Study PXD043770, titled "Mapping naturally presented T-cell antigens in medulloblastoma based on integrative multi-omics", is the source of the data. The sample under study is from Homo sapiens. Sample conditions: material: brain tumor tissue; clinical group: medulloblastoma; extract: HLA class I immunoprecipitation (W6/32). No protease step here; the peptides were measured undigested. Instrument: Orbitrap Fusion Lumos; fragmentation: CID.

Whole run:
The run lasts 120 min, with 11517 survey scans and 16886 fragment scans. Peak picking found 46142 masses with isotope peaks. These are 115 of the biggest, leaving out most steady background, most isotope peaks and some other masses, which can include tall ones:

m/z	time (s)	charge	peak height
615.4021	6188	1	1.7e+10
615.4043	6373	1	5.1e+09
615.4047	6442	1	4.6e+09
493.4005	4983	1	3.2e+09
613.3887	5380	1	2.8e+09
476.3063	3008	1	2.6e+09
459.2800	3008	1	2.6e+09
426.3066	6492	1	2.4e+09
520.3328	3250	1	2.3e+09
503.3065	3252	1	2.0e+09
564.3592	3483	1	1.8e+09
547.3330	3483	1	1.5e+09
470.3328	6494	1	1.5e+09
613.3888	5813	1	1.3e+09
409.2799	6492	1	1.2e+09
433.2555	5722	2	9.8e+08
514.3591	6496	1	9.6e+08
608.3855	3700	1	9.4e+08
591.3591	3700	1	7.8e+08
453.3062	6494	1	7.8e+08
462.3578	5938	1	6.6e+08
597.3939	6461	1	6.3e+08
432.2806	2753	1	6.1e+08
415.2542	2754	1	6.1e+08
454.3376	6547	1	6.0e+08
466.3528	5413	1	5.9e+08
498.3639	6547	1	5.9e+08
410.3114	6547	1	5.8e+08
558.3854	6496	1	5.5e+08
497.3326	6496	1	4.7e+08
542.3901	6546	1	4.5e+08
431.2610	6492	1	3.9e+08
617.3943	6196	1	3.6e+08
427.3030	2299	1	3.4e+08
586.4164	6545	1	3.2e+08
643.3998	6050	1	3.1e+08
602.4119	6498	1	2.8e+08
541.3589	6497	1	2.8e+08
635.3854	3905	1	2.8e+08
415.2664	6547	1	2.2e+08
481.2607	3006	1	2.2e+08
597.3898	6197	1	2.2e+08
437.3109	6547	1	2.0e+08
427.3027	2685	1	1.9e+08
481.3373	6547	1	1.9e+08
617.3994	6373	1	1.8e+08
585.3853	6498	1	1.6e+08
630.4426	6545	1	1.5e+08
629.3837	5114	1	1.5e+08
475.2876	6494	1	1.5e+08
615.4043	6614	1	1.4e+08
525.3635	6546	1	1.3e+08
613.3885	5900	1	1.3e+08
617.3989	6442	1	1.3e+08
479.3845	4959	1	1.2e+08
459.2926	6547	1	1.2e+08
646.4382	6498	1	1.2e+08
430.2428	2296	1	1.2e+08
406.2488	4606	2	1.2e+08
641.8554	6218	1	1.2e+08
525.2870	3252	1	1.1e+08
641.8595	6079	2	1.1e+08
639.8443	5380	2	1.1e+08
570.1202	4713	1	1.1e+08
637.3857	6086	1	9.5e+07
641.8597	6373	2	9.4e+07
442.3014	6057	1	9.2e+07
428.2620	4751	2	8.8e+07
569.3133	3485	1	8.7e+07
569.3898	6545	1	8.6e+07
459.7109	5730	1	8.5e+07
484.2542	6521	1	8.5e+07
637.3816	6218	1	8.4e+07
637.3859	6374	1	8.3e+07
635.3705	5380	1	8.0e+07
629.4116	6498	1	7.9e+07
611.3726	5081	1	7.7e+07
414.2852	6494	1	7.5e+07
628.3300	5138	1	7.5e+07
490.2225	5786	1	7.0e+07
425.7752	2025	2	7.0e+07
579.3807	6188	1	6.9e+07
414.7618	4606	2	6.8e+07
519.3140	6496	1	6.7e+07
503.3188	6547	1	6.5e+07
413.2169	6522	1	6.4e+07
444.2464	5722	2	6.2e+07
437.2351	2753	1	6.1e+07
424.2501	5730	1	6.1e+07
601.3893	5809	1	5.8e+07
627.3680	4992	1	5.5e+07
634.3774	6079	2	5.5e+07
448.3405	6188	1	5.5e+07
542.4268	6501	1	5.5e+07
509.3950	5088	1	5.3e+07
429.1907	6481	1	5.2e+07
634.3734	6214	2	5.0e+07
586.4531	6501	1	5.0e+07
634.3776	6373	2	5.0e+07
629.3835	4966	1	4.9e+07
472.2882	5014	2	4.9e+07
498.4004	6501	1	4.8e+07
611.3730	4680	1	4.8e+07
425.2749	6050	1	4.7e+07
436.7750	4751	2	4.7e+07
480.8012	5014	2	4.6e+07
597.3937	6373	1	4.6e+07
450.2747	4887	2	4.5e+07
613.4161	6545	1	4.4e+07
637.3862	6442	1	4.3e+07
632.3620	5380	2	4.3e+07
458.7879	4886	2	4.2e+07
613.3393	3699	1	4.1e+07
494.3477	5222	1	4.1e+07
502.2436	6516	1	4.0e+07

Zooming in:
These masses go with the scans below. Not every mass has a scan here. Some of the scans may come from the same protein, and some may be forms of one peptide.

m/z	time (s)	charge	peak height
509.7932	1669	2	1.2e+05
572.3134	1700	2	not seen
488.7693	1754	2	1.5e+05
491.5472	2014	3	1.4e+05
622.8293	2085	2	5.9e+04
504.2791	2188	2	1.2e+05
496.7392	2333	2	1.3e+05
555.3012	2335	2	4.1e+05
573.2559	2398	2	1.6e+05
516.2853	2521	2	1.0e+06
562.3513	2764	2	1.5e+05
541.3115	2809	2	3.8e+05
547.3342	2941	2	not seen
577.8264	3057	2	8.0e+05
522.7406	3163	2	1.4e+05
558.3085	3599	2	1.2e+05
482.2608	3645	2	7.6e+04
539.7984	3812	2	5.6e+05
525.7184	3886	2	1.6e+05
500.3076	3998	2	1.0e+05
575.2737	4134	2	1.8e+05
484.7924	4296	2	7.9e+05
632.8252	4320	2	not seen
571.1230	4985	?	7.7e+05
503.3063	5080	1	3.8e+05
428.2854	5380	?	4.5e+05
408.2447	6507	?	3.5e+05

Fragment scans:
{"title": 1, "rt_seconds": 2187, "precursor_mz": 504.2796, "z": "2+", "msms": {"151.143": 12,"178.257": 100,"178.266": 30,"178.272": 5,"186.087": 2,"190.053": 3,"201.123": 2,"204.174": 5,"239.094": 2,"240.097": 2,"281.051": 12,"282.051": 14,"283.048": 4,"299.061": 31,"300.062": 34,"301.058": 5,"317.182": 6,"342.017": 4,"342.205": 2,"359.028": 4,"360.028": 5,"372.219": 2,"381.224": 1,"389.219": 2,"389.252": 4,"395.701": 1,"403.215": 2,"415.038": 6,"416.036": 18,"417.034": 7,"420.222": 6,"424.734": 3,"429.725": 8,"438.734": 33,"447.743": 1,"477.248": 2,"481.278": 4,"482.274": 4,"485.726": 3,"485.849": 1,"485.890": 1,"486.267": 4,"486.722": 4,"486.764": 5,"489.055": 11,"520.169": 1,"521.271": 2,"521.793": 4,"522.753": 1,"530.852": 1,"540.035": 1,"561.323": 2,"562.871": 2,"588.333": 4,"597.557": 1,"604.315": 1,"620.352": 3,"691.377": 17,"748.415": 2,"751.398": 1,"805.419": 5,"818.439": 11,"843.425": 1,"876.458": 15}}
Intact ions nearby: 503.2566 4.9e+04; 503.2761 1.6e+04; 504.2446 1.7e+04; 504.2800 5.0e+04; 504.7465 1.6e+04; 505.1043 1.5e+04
What each peak is: y_3 317.182, y_6 588.333, y_7 751.398, b_3 420.222, b_4 521.271, b_6 691.377, b_7 805.419, b_7 2+ 403.215, b_8 876.458, b_8 2+ 438.734, b_8-H2O 2+ 429.725
Putative peptide: KQYTGINAI (99%)

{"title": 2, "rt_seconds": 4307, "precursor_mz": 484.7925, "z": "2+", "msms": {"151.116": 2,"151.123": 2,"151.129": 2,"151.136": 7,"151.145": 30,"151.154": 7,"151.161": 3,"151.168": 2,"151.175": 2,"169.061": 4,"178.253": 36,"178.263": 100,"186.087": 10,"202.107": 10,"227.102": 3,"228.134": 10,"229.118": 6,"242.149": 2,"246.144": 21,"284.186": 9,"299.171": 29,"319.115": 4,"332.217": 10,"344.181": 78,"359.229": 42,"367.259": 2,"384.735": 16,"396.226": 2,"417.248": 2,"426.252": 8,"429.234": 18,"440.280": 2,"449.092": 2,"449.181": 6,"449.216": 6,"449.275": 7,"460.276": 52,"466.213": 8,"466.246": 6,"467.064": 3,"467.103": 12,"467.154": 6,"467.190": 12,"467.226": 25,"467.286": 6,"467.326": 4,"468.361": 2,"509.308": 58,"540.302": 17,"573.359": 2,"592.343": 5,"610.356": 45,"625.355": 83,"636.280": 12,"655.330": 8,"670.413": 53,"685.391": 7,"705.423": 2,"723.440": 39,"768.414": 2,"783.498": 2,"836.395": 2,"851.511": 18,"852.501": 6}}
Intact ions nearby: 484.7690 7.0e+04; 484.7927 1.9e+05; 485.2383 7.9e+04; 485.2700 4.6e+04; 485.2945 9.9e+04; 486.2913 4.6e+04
What each peak is: y_2 246.144, y_3 359.229, y_4 460.276, y_5 573.359, y_6 670.413, y_7 783.498, b_2 186.087, b_3 299.171, b_4 396.226, b_5 509.308, b_6 610.356, b_7 723.440, y_2-H2O 228.134, y_2-NH3 229.118, b_2-NH3 169.061, b_6-H2O 592.343, b_7-H2O 705.423
Putative peptide: GQLPITIQV (99%)
Another precursor seems to contribute: SLLDPVPEV (2+), giving y_3 344.181, b_4 429.234, y_5 540.302, b_6 625.355, y_6 655.330, y_7 768.414

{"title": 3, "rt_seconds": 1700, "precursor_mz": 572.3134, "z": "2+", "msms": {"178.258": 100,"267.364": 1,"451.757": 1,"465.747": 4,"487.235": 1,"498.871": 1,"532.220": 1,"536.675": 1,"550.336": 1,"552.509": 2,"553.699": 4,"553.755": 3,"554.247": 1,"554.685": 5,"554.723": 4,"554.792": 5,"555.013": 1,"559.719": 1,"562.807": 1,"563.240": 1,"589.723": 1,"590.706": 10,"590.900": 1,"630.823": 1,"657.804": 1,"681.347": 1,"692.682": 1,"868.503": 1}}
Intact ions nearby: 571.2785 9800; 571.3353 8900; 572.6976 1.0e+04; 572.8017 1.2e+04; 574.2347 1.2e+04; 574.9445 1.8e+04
What each peak is: no assignments
Putative peptide: no peptide assigned

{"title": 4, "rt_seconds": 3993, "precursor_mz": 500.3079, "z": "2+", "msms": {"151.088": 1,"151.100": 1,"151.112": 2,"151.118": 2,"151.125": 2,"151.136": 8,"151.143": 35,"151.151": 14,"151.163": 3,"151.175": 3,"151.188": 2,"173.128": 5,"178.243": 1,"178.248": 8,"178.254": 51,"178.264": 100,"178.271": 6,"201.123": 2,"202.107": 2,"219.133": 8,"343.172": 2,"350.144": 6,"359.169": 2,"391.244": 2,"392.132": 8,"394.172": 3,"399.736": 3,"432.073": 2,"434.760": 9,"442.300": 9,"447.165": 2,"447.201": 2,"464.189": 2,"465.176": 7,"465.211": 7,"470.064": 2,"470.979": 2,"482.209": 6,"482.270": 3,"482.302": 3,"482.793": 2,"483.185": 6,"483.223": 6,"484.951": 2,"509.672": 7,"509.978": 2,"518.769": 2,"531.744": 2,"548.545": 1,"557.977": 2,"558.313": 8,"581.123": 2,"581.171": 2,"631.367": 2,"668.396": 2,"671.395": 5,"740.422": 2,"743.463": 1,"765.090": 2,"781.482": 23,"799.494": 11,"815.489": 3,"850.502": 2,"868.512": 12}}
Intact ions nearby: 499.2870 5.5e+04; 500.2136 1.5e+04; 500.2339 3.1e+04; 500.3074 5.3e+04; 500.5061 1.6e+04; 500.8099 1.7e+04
What each peak is: y_2 219.133, y_5 558.313, y_6 671.395, y_7 799.494, b_2 201.123, b_4 442.300, b_6 668.396, b_7 781.482, b_7 2+ 391.244, b_8 868.512, b_8 2+ 434.760, b_8-H2O 850.502, a_2 173.128
Putative peptide: SLKIPEISI (99%)

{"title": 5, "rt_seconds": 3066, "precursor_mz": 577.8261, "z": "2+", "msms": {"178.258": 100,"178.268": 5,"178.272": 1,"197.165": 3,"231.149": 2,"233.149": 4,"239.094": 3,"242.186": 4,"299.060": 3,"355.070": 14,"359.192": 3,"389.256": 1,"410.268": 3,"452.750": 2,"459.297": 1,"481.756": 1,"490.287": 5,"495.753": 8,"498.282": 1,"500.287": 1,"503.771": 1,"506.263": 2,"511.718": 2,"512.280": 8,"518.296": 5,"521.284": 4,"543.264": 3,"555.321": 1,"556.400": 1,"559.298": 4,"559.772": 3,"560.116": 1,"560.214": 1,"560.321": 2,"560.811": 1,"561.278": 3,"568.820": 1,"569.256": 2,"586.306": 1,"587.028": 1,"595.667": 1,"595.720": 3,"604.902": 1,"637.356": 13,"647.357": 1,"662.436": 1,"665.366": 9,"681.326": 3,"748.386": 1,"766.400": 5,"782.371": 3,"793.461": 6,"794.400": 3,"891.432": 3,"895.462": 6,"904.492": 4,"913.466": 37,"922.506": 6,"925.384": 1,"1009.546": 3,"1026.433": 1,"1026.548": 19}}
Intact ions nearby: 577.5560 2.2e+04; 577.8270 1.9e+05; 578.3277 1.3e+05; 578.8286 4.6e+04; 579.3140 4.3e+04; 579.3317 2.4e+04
What each peak is: y_2 233.149, y_4 490.287, y_5 637.356, y_6 766.400, y_7 913.466, y_8 1026.548, b_2 242.186, b_3 389.256, b_4 518.296, b_5 665.366, b_6 793.461, b_7 922.506, b_8 2+ 512.280, y_6-H2O 748.386, y_7-H2O 895.462, b_4-H2O 500.287, b_5-H2O 647.357, b_7-H2O 904.492, b_7-H2O 2+ 452.750, b_8-NH3 2+ 503.771, p-H2O 2+ 568.820, internal-KET 359.192, internal-FKET 506.263
Putative peptide: KIFEFKETL (99%)

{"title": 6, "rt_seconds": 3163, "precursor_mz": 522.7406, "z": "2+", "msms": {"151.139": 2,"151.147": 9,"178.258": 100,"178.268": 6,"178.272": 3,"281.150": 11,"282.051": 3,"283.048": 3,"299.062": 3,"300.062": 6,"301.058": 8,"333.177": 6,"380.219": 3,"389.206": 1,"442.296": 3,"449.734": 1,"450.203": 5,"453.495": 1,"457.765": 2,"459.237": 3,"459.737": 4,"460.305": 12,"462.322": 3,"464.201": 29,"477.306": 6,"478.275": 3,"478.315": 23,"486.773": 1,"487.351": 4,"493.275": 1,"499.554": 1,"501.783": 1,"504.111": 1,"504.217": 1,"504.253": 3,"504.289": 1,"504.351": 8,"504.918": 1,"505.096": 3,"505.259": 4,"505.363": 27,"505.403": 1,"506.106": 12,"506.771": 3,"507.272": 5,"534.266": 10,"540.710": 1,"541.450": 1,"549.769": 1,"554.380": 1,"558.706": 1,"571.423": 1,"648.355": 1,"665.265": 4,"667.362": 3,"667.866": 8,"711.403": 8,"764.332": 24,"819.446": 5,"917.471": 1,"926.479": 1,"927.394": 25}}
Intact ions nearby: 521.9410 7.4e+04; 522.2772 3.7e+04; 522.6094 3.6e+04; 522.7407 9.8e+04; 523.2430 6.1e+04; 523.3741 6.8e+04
What each peak is: no assignments
Putative peptide: unassigned

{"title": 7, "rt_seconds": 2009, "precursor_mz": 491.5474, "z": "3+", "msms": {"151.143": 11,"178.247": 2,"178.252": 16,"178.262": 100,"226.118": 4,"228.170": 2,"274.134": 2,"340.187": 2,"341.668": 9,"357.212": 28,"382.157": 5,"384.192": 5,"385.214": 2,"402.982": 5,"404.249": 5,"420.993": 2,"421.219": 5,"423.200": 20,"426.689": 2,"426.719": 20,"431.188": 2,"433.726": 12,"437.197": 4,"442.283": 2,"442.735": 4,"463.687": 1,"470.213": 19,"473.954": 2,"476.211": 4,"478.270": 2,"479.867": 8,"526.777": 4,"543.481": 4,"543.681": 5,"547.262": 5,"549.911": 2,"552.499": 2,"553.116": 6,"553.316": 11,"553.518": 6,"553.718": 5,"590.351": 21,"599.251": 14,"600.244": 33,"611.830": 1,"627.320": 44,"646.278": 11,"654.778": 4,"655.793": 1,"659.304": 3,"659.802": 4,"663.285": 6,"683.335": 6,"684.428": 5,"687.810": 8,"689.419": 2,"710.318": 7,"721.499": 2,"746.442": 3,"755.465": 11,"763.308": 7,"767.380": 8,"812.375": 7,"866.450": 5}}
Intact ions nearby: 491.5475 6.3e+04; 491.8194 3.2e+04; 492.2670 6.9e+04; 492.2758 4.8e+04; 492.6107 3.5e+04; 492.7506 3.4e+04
What each peak is: y_4 600.244, y_5 763.308, y_5 2+ 382.157, y_6 2+ 463.687, y_8 2+ 599.251, y_9 2+ 663.285, b_4 547.262, b_4 2+ 274.134, b_5 710.318, b_6 2+ 437.197, b_9 2+ 646.278, y_3-CH4SO 421.219, p-CH4SO 3+ 470.213
Putative peptide: FQRDYYDRM[Oxidation]Y (99%)

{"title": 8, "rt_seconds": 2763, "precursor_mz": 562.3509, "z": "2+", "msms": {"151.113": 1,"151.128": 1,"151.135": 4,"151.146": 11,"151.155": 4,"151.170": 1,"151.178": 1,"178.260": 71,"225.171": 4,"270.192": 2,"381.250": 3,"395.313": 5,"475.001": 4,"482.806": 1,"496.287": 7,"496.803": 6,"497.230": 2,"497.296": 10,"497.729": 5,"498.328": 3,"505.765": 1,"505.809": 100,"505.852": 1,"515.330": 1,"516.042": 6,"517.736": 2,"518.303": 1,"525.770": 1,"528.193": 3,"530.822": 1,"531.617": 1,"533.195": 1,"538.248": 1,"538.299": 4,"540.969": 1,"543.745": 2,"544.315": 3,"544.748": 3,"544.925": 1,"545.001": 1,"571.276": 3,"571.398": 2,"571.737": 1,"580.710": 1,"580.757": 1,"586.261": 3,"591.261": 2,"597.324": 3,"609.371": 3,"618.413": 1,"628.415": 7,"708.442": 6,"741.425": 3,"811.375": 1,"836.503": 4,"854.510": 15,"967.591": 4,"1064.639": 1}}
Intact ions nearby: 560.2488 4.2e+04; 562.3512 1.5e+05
What each peak is: no assignments
Putative peptide: unassigned

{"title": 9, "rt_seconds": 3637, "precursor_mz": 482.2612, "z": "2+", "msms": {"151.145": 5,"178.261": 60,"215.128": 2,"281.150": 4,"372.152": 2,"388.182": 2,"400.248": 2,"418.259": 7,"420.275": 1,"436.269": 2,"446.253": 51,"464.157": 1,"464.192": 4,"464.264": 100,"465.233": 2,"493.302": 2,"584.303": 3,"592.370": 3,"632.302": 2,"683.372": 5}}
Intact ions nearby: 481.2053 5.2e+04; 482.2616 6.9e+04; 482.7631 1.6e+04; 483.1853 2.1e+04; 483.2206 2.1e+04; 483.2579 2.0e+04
What each peak is: y_2 281.150, y_4 493.302, y_5 592.370, b_4 372.152, b_6 584.303, b_7 683.372
Putative peptide: GQGEVLVYV (90%)

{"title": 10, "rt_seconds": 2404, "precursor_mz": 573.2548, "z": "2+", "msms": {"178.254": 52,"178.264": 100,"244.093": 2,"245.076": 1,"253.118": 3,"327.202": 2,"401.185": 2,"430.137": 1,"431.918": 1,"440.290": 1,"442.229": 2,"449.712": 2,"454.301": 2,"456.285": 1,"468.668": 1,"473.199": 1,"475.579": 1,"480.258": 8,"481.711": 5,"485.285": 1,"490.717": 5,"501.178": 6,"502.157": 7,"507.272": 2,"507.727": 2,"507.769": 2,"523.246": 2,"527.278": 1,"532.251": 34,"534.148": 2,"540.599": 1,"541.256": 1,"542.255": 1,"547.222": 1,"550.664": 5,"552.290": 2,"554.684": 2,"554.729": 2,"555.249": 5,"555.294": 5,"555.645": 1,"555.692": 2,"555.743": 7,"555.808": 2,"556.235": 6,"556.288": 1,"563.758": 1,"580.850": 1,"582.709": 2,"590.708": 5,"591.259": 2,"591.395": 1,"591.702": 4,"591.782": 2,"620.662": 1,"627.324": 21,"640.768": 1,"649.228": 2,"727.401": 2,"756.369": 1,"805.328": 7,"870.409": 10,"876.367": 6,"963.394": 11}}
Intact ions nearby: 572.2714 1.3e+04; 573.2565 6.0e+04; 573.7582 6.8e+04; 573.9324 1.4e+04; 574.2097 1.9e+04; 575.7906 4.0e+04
What each peak is: y_2 253.118, y_4 480.258, y_5 627.324, y_6 756.369, y_7 870.409, b_8 2+ 490.717, b_4-H2O 501.178, b_4-NH3 502.157, b_5-NH3 649.228, b_6-NH3 805.328, b_7-NH3 876.367, b_8-NH3 963.394, b_8-H2O 2+ 481.711, p-CH4SO 2+ 541.256
Putative peptide: QM[Oxidation]NEFRASF (99%)

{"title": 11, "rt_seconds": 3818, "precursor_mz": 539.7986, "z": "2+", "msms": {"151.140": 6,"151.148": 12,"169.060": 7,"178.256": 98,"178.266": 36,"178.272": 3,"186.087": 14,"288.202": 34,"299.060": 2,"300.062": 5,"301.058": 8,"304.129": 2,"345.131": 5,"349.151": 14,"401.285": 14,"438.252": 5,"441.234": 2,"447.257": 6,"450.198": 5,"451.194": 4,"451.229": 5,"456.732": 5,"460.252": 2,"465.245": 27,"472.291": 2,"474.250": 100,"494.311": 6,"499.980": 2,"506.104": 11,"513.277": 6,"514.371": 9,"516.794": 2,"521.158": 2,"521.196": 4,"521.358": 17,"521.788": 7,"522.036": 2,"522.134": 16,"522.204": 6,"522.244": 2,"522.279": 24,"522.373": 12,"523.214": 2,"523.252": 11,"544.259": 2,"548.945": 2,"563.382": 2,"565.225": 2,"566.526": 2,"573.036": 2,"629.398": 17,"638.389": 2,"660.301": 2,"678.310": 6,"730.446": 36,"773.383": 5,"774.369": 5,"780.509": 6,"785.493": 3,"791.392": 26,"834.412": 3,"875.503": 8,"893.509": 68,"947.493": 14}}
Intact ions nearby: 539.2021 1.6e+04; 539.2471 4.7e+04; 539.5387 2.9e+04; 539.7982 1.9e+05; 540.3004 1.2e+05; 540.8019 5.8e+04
What each peak is: y_2 288.202, y_3 401.285, y_4 514.371, y_5 629.398, y_6 730.446, y_7 893.509, y_7 2+ 447.257, b_2 186.087, b_3 349.151, b_4 450.198, b_5 565.225, b_6 678.310, b_7 791.392, b_8 947.493, b_8 2+ 474.250, y_7-H2O 875.503, y_7-H2O 2+ 438.252, b_2-NH3 169.060, b_6-H2O 660.301, b_7-H2O 773.383, b_7-NH3 774.369, b_8-H2O 2+ 465.245
Putative peptide: GQYTDLLRL (99%)

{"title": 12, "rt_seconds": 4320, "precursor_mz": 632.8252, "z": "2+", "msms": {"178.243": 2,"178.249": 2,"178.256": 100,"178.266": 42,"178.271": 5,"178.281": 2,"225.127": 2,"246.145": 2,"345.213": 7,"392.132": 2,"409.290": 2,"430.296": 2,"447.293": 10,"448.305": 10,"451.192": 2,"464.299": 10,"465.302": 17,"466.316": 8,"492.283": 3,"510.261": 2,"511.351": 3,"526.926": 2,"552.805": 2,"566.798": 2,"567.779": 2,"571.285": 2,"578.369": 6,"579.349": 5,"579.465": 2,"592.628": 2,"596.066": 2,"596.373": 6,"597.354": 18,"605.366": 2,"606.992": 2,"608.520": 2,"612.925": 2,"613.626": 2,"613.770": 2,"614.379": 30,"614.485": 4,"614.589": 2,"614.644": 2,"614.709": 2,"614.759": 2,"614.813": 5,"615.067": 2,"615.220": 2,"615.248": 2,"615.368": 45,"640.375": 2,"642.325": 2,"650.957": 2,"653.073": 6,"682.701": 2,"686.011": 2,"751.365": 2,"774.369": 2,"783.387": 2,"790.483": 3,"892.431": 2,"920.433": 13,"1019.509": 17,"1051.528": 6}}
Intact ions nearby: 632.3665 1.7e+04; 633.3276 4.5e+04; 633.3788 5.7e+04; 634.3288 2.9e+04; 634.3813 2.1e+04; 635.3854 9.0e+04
What each peak is: y_3 246.145, y_4 345.213, y_5 492.283, y_6 605.366, y_8 790.483, b_8 920.433, b_9 1019.509, b_9 2+ 510.261
Putative peptide: [Acetyl]-SSEEGKLFVGGL (90%)

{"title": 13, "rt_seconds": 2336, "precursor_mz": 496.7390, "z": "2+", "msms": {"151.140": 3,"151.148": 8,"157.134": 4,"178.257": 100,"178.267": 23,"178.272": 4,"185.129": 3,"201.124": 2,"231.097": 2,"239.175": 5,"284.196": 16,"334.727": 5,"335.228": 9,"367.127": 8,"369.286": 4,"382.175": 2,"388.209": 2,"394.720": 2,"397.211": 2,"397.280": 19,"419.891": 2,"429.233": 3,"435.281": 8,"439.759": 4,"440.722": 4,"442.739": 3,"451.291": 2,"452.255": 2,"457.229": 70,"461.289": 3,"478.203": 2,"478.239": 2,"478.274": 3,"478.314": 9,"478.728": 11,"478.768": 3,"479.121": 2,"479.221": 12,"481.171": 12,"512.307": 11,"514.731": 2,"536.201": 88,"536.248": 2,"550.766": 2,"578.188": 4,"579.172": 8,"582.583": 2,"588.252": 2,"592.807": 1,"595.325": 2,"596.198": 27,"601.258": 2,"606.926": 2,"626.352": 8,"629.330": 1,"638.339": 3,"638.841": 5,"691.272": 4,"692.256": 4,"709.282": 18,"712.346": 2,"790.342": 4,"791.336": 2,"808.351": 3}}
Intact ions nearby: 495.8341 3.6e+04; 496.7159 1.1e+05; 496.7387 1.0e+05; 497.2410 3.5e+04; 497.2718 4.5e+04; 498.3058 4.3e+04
What each peak is: y_4 367.127, y_5 481.171, y_6 596.198, y_7 709.282, y_8 808.351, b_2 185.129, b_3 284.196, b_4 397.280, b_5 512.307, b_6 626.352, y_6-H2O 578.188, y_6-NH3 579.172, y_7-H2O 691.272, y_7-NH3 692.256, y_8-H2O 790.342, a_2 157.134, a_4 369.286
Putative peptide: ALVIDNGSGM[Oxidation] (99%)

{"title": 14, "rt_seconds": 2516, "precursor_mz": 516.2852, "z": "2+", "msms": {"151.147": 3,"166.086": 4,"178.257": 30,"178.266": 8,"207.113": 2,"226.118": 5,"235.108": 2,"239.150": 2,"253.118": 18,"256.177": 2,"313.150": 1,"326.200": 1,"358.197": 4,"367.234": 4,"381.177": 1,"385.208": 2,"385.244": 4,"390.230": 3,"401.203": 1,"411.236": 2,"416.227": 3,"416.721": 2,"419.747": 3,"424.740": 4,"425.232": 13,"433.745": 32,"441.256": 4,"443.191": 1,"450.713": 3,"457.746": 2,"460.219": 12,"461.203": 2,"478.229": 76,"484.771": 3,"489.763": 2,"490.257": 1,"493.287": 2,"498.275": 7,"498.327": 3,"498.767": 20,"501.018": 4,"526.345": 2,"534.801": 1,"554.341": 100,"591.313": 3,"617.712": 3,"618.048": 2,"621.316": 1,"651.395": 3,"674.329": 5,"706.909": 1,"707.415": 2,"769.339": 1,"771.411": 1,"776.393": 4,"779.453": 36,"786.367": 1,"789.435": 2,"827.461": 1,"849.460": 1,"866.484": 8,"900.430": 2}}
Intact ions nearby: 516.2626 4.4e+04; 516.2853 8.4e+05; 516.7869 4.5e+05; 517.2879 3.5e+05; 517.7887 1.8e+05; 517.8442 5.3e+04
What each peak is: y_1 166.086, y_2 253.118, y_3 381.177, y_4 478.229, y_5 591.313, y_7 776.393, b_2 256.177, b_4 441.256, b_5 554.341, b_6 651.395, b_6 2+ 326.200, b_7 779.453, b_7 2+ 390.230, b_8 866.484, b_8 2+ 433.745, y_2-H2O 235.108, y_4-H2O 460.219, y_4-NH3 461.203, y_8-H2O 2+ 457.746, b_2-NH3 239.150, b_8-NH3 849.460, b_8-H2O 2+ 424.740, b_8-NH3 2+ 425.232, a_5 526.345, internal-PQ 226.118, internal-PQS 313.150
Putative peptide: VRANLPQSF (99%)
Another precursor seems to contribute: GM[Oxidation]AERIPEL (2+), giving y_3 358.197, b_6 674.329, y_7 827.461, b_8 900.430

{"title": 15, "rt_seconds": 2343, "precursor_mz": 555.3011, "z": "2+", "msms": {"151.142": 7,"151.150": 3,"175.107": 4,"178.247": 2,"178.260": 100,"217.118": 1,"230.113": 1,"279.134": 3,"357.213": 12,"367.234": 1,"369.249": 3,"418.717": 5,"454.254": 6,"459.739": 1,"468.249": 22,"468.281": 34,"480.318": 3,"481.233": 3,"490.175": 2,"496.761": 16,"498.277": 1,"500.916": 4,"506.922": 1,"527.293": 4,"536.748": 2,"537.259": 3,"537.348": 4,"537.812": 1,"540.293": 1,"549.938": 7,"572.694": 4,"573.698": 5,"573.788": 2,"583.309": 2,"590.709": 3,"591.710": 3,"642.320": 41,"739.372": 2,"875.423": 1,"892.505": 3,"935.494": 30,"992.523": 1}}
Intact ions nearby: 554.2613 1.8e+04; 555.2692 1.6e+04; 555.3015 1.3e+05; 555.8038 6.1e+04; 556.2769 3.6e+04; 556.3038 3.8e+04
What each peak is: y_2 175.107, y_5 468.281, y_6 583.309, b_4 527.293, b_5 642.320, b_6 739.372, b_7 2+ 418.717, b_8 935.494, b_8 2+ 468.249, b_9 992.523, b_9 2+ 496.761, b_8-NH3 2+ 459.739
Putative peptide: RLQEDPPVGV (99%)

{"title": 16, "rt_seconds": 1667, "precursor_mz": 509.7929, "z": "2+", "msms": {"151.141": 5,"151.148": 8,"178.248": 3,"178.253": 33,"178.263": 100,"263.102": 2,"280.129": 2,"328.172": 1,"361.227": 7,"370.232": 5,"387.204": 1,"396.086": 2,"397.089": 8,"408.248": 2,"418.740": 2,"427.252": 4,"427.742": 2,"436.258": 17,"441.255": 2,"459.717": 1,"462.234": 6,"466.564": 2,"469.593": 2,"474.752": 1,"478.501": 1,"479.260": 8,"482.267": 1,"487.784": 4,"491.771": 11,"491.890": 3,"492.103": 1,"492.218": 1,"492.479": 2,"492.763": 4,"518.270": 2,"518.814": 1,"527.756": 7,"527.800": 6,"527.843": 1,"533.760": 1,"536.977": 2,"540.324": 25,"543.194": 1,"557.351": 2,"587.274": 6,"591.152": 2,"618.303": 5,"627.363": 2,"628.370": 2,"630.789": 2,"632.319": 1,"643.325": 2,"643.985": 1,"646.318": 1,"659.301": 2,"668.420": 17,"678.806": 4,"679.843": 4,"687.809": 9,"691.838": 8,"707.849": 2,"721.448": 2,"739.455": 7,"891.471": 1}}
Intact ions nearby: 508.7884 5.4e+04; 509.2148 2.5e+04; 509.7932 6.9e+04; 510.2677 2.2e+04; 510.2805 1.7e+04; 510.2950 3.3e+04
What each peak is: y_2 280.129, y_4 479.260, b_3 328.172, b_4 441.255, b_5 540.324, b_6 668.420, b_7 739.455, b_7 2+ 370.232, b_8 2+ 427.252, y_2-NH3 263.102, y_4-NH3 462.234, b_7-H2O 721.448, b_7-H2O 2+ 361.227, b_8-NH3 2+ 418.740
Putative peptide: GRNIVKANF (99%)

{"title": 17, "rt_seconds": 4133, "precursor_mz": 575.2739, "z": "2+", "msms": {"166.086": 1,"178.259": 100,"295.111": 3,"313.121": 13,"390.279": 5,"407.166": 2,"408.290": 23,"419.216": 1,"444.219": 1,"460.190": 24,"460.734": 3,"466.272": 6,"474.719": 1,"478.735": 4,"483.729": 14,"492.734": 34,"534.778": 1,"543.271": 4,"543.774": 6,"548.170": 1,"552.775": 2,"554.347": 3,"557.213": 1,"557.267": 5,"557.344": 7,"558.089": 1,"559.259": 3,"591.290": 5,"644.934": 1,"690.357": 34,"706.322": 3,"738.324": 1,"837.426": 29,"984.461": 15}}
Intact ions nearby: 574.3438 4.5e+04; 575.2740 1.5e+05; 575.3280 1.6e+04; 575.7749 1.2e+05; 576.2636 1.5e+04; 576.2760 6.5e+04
What each peak is: y_1 166.086, y_2 313.121, y_3 460.190, y_4 559.259, y_5 706.322, b_4 444.219, b_5 591.290, b_6 690.357, b_7 837.426, b_7 2+ 419.216, b_8 984.461, b_8 2+ 492.734, y_2-H2O 295.111, b_8-H2O 2+ 483.729, p-CH4SO 2+ 543.271, p-CH4SO 2+ 13C 543.774
Putative peptide: RTADFVFM[Oxidation]F (99%)

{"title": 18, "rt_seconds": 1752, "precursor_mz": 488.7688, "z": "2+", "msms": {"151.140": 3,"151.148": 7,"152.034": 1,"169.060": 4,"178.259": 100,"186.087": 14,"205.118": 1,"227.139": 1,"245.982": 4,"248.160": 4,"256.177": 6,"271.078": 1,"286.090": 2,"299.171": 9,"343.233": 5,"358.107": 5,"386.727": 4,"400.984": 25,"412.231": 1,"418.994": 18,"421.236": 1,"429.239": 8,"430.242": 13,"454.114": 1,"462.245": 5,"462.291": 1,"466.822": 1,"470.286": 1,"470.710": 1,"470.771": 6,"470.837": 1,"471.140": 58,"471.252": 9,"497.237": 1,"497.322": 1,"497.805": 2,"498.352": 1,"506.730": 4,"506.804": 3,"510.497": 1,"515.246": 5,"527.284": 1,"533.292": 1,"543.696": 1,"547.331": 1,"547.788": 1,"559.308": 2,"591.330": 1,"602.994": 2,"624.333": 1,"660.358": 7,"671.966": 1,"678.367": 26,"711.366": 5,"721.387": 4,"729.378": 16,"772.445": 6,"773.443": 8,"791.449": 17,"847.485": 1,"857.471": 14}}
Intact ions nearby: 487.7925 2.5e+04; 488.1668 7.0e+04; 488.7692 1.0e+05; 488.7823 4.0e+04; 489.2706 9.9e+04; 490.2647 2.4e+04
What each peak is: y_2 248.160, y_4 462.291, y_5 591.330, y_6 678.367, y_7 791.449, b_2 186.087, b_3 299.171, b_5 515.246, b_7 729.378, b_8 857.471, b_8 2+ 429.239, y_3-H2O 343.233, y_6-H2O 660.358, y_7-H2O 773.443, b_2-NH3 169.060, b_5-H2O 497.237, b_7-H2O 711.366
Putative peptide: GQISETLKT (99%)

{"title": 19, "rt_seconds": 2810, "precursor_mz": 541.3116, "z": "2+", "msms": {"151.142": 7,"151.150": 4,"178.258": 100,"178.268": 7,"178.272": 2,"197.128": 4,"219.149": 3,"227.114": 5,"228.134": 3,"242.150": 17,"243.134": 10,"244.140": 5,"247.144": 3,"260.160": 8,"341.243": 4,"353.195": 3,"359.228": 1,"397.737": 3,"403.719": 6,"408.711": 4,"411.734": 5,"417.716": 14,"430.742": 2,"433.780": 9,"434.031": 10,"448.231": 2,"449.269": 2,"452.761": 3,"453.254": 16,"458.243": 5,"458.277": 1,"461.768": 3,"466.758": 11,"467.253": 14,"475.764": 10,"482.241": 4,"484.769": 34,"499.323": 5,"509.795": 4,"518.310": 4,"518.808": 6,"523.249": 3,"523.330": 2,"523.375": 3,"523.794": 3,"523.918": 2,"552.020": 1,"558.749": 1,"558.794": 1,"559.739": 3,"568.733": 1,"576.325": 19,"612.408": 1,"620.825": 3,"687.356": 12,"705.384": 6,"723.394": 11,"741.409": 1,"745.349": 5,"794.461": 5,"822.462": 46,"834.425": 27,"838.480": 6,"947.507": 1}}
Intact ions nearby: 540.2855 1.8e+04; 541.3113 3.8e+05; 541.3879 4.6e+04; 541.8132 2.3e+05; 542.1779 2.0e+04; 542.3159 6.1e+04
What each peak is: y_2 260.160, y_3 359.228, y_7 838.480, b_2 244.140, b_4 448.231, b_5 576.325, b_6 723.394, b_7 822.462, b_7 2+ 411.734, b_8 2+ 475.764, y_2-H2O 242.150, y_2-NH3 243.134, b_2-NH3 227.114, b_6-H2O 705.384, b_6-H2O 2+ 353.195, b_8-H2O 2+ 466.758, b_8-NH3 2+ 467.253, a_7 794.461
Putative peptide: SRFGKFVQL (99%)

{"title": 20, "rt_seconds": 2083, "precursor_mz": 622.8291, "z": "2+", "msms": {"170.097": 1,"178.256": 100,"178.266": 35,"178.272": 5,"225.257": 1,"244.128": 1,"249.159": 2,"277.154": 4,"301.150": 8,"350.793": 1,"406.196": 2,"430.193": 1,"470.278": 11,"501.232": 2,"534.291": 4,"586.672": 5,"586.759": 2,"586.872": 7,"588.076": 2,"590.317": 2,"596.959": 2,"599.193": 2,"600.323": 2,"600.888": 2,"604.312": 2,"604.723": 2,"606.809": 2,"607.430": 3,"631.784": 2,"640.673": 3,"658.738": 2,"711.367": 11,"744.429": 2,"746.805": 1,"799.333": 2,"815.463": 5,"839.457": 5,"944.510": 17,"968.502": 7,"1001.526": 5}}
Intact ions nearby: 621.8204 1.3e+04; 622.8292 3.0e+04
What each peak is: y_2 244.128, y_3 301.150, y_4 430.193, y_5 501.232, y_7 711.367, y_8 839.457, y_9 968.502, b_2 277.154, b_3 406.196, b_4 534.291, b_6 744.429, b_7 815.463, b_8 944.510, b_9 1001.526, a_2 249.159
Putative peptide: IYEKPLAEGPQ (99%)

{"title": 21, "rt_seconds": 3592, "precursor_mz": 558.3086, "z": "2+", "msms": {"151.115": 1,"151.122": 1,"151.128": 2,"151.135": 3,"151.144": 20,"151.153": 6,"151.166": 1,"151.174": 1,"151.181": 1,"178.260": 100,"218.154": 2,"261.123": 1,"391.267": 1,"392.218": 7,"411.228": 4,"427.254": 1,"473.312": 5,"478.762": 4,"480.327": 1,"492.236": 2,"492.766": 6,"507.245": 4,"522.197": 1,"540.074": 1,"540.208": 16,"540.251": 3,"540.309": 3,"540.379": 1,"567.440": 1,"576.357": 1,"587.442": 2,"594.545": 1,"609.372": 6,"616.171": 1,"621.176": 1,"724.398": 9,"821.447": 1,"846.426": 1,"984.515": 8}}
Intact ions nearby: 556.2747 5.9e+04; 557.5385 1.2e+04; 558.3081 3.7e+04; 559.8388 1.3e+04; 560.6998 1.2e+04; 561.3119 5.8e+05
What each peak is: y_3 392.218, y_4 507.245, y_7 846.426, b_4 480.327, b_5 609.372, b_6 724.398, b_7 821.447, b_7 2+ 411.228, b_8 984.515, b_8 2+ 492.766
Putative peptide: RLPIEDPYL (99%)

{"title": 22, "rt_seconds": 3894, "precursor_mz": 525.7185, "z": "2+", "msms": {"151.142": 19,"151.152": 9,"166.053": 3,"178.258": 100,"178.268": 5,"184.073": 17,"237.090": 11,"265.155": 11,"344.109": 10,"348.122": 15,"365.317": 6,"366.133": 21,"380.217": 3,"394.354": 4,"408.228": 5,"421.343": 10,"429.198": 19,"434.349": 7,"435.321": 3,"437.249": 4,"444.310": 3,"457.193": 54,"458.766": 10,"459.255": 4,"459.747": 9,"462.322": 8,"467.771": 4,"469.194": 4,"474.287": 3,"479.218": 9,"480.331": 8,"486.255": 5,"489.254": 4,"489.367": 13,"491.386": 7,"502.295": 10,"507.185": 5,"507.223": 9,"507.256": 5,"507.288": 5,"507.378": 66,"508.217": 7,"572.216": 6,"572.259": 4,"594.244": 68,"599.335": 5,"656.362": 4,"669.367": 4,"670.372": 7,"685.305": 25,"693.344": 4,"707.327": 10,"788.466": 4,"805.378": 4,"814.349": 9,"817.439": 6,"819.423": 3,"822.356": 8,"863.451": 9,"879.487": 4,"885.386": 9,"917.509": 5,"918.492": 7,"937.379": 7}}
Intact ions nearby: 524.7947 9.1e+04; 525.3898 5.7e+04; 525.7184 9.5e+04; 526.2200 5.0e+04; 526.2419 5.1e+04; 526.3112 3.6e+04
What each peak is: y_1 166.053, y_2 237.090, y_3 366.133, y_4 479.218, y_5 594.244, y_6 707.327, y_7 822.356, y_8 937.379, b_3 344.109, b_4 457.193, b_5 572.216, b_6 685.305, b_7 814.349, b_8 885.386, y_3-H2O 348.122, a_4 429.198
Putative peptide: [Acetyl]-ADDIDIEAM[Oxidation] (99%)

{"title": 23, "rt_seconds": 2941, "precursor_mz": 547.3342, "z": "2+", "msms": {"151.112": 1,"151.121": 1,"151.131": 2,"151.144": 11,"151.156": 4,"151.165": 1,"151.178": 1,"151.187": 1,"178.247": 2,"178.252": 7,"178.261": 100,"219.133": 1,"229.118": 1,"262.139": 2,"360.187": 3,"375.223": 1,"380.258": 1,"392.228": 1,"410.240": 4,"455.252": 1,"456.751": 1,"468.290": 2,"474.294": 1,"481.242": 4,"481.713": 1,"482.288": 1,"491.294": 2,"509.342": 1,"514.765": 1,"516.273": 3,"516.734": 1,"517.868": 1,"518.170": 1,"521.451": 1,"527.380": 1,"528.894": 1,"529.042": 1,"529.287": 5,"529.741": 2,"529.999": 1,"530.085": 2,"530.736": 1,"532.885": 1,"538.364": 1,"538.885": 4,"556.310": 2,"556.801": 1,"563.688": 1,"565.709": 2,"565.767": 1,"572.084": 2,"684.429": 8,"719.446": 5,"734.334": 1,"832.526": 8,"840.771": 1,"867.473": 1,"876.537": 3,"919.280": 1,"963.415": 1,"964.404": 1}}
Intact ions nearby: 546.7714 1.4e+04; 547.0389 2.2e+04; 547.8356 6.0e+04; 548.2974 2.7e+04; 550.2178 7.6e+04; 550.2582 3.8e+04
What each peak is: y_2 262.139, y_3 375.223, y_4 474.294, y_6 684.429, b_4 410.240, b_7 719.446, b_8 832.526, b_4-H2O 392.228
Putative peptide: [Gln->pyro-Glu]-QVKAPLVLKD (90%)

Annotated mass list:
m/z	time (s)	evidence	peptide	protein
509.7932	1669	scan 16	GRNIVKANF	PLXND1
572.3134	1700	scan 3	not assigned	-
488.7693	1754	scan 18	GQISETLKT	HK1
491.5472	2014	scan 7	FQRDYYDRM[Oxidation]Y	HNRNPC
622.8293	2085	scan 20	IYEKPLAEGPQ	CRIP2
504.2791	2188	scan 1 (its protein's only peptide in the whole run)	KQYTGINAI	ACTR3C (or a close relative) (rests on one peptide)
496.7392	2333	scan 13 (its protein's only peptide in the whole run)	ALVIDNGSGM[Oxidation]	ACTG1 (rests on one peptide)
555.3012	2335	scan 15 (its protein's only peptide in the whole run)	RLQEDPPVGV	UBE2B (rests on one peptide)
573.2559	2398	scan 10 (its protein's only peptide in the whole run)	QM[Oxidation]NEFRASF	ACTN1 (or a close relative) (rests on one peptide)
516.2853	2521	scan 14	VRANLPQSF	FLNA
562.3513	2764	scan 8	not assigned	-
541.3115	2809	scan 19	SRFGKFVQL	MYO10
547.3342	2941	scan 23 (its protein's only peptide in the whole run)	[Gln->pyro-Glu]-QVKAPLVLKD	PARK7 (rests on one peptide)
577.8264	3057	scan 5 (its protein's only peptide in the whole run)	KIFEFKETL	CAMK1D (rests on one peptide)
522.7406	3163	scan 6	not assigned	-
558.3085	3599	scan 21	RLPIEDPYL	SMARCC2 (or a close relative)
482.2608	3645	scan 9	GQGEVLVYV	FLNA
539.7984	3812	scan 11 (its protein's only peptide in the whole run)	GQYTDLLRL	PPP1CB (rests on one peptide)
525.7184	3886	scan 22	[Acetyl]-ADDIDIEAM[Oxidation]	RBM39
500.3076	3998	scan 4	SLKIPEISI	FLNA
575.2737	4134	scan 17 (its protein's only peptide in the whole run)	RTADFVFM[Oxidation]F	DERL3 (or a close relative) (rests on one peptide)
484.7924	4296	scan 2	GQLPITIQV	PLXND1
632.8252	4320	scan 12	[Acetyl]-SSEEGKLFVGGL	RBM3
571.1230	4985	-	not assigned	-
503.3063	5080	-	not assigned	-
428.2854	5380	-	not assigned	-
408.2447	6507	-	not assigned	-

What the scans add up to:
- Scans 2 and 16: 2 peptides of Plexin-D1 (PLXND1, Q9Y4D7). These scans cover residues 689-697 and 1245-1253 of its 1925 residues.
- Scans 4, 9 and 14: 3 peptides of Filamin-A (FLNA, P21333). These scans cover residues 312-320, 1463-1471 and 2163-2171 of its 2647 residues.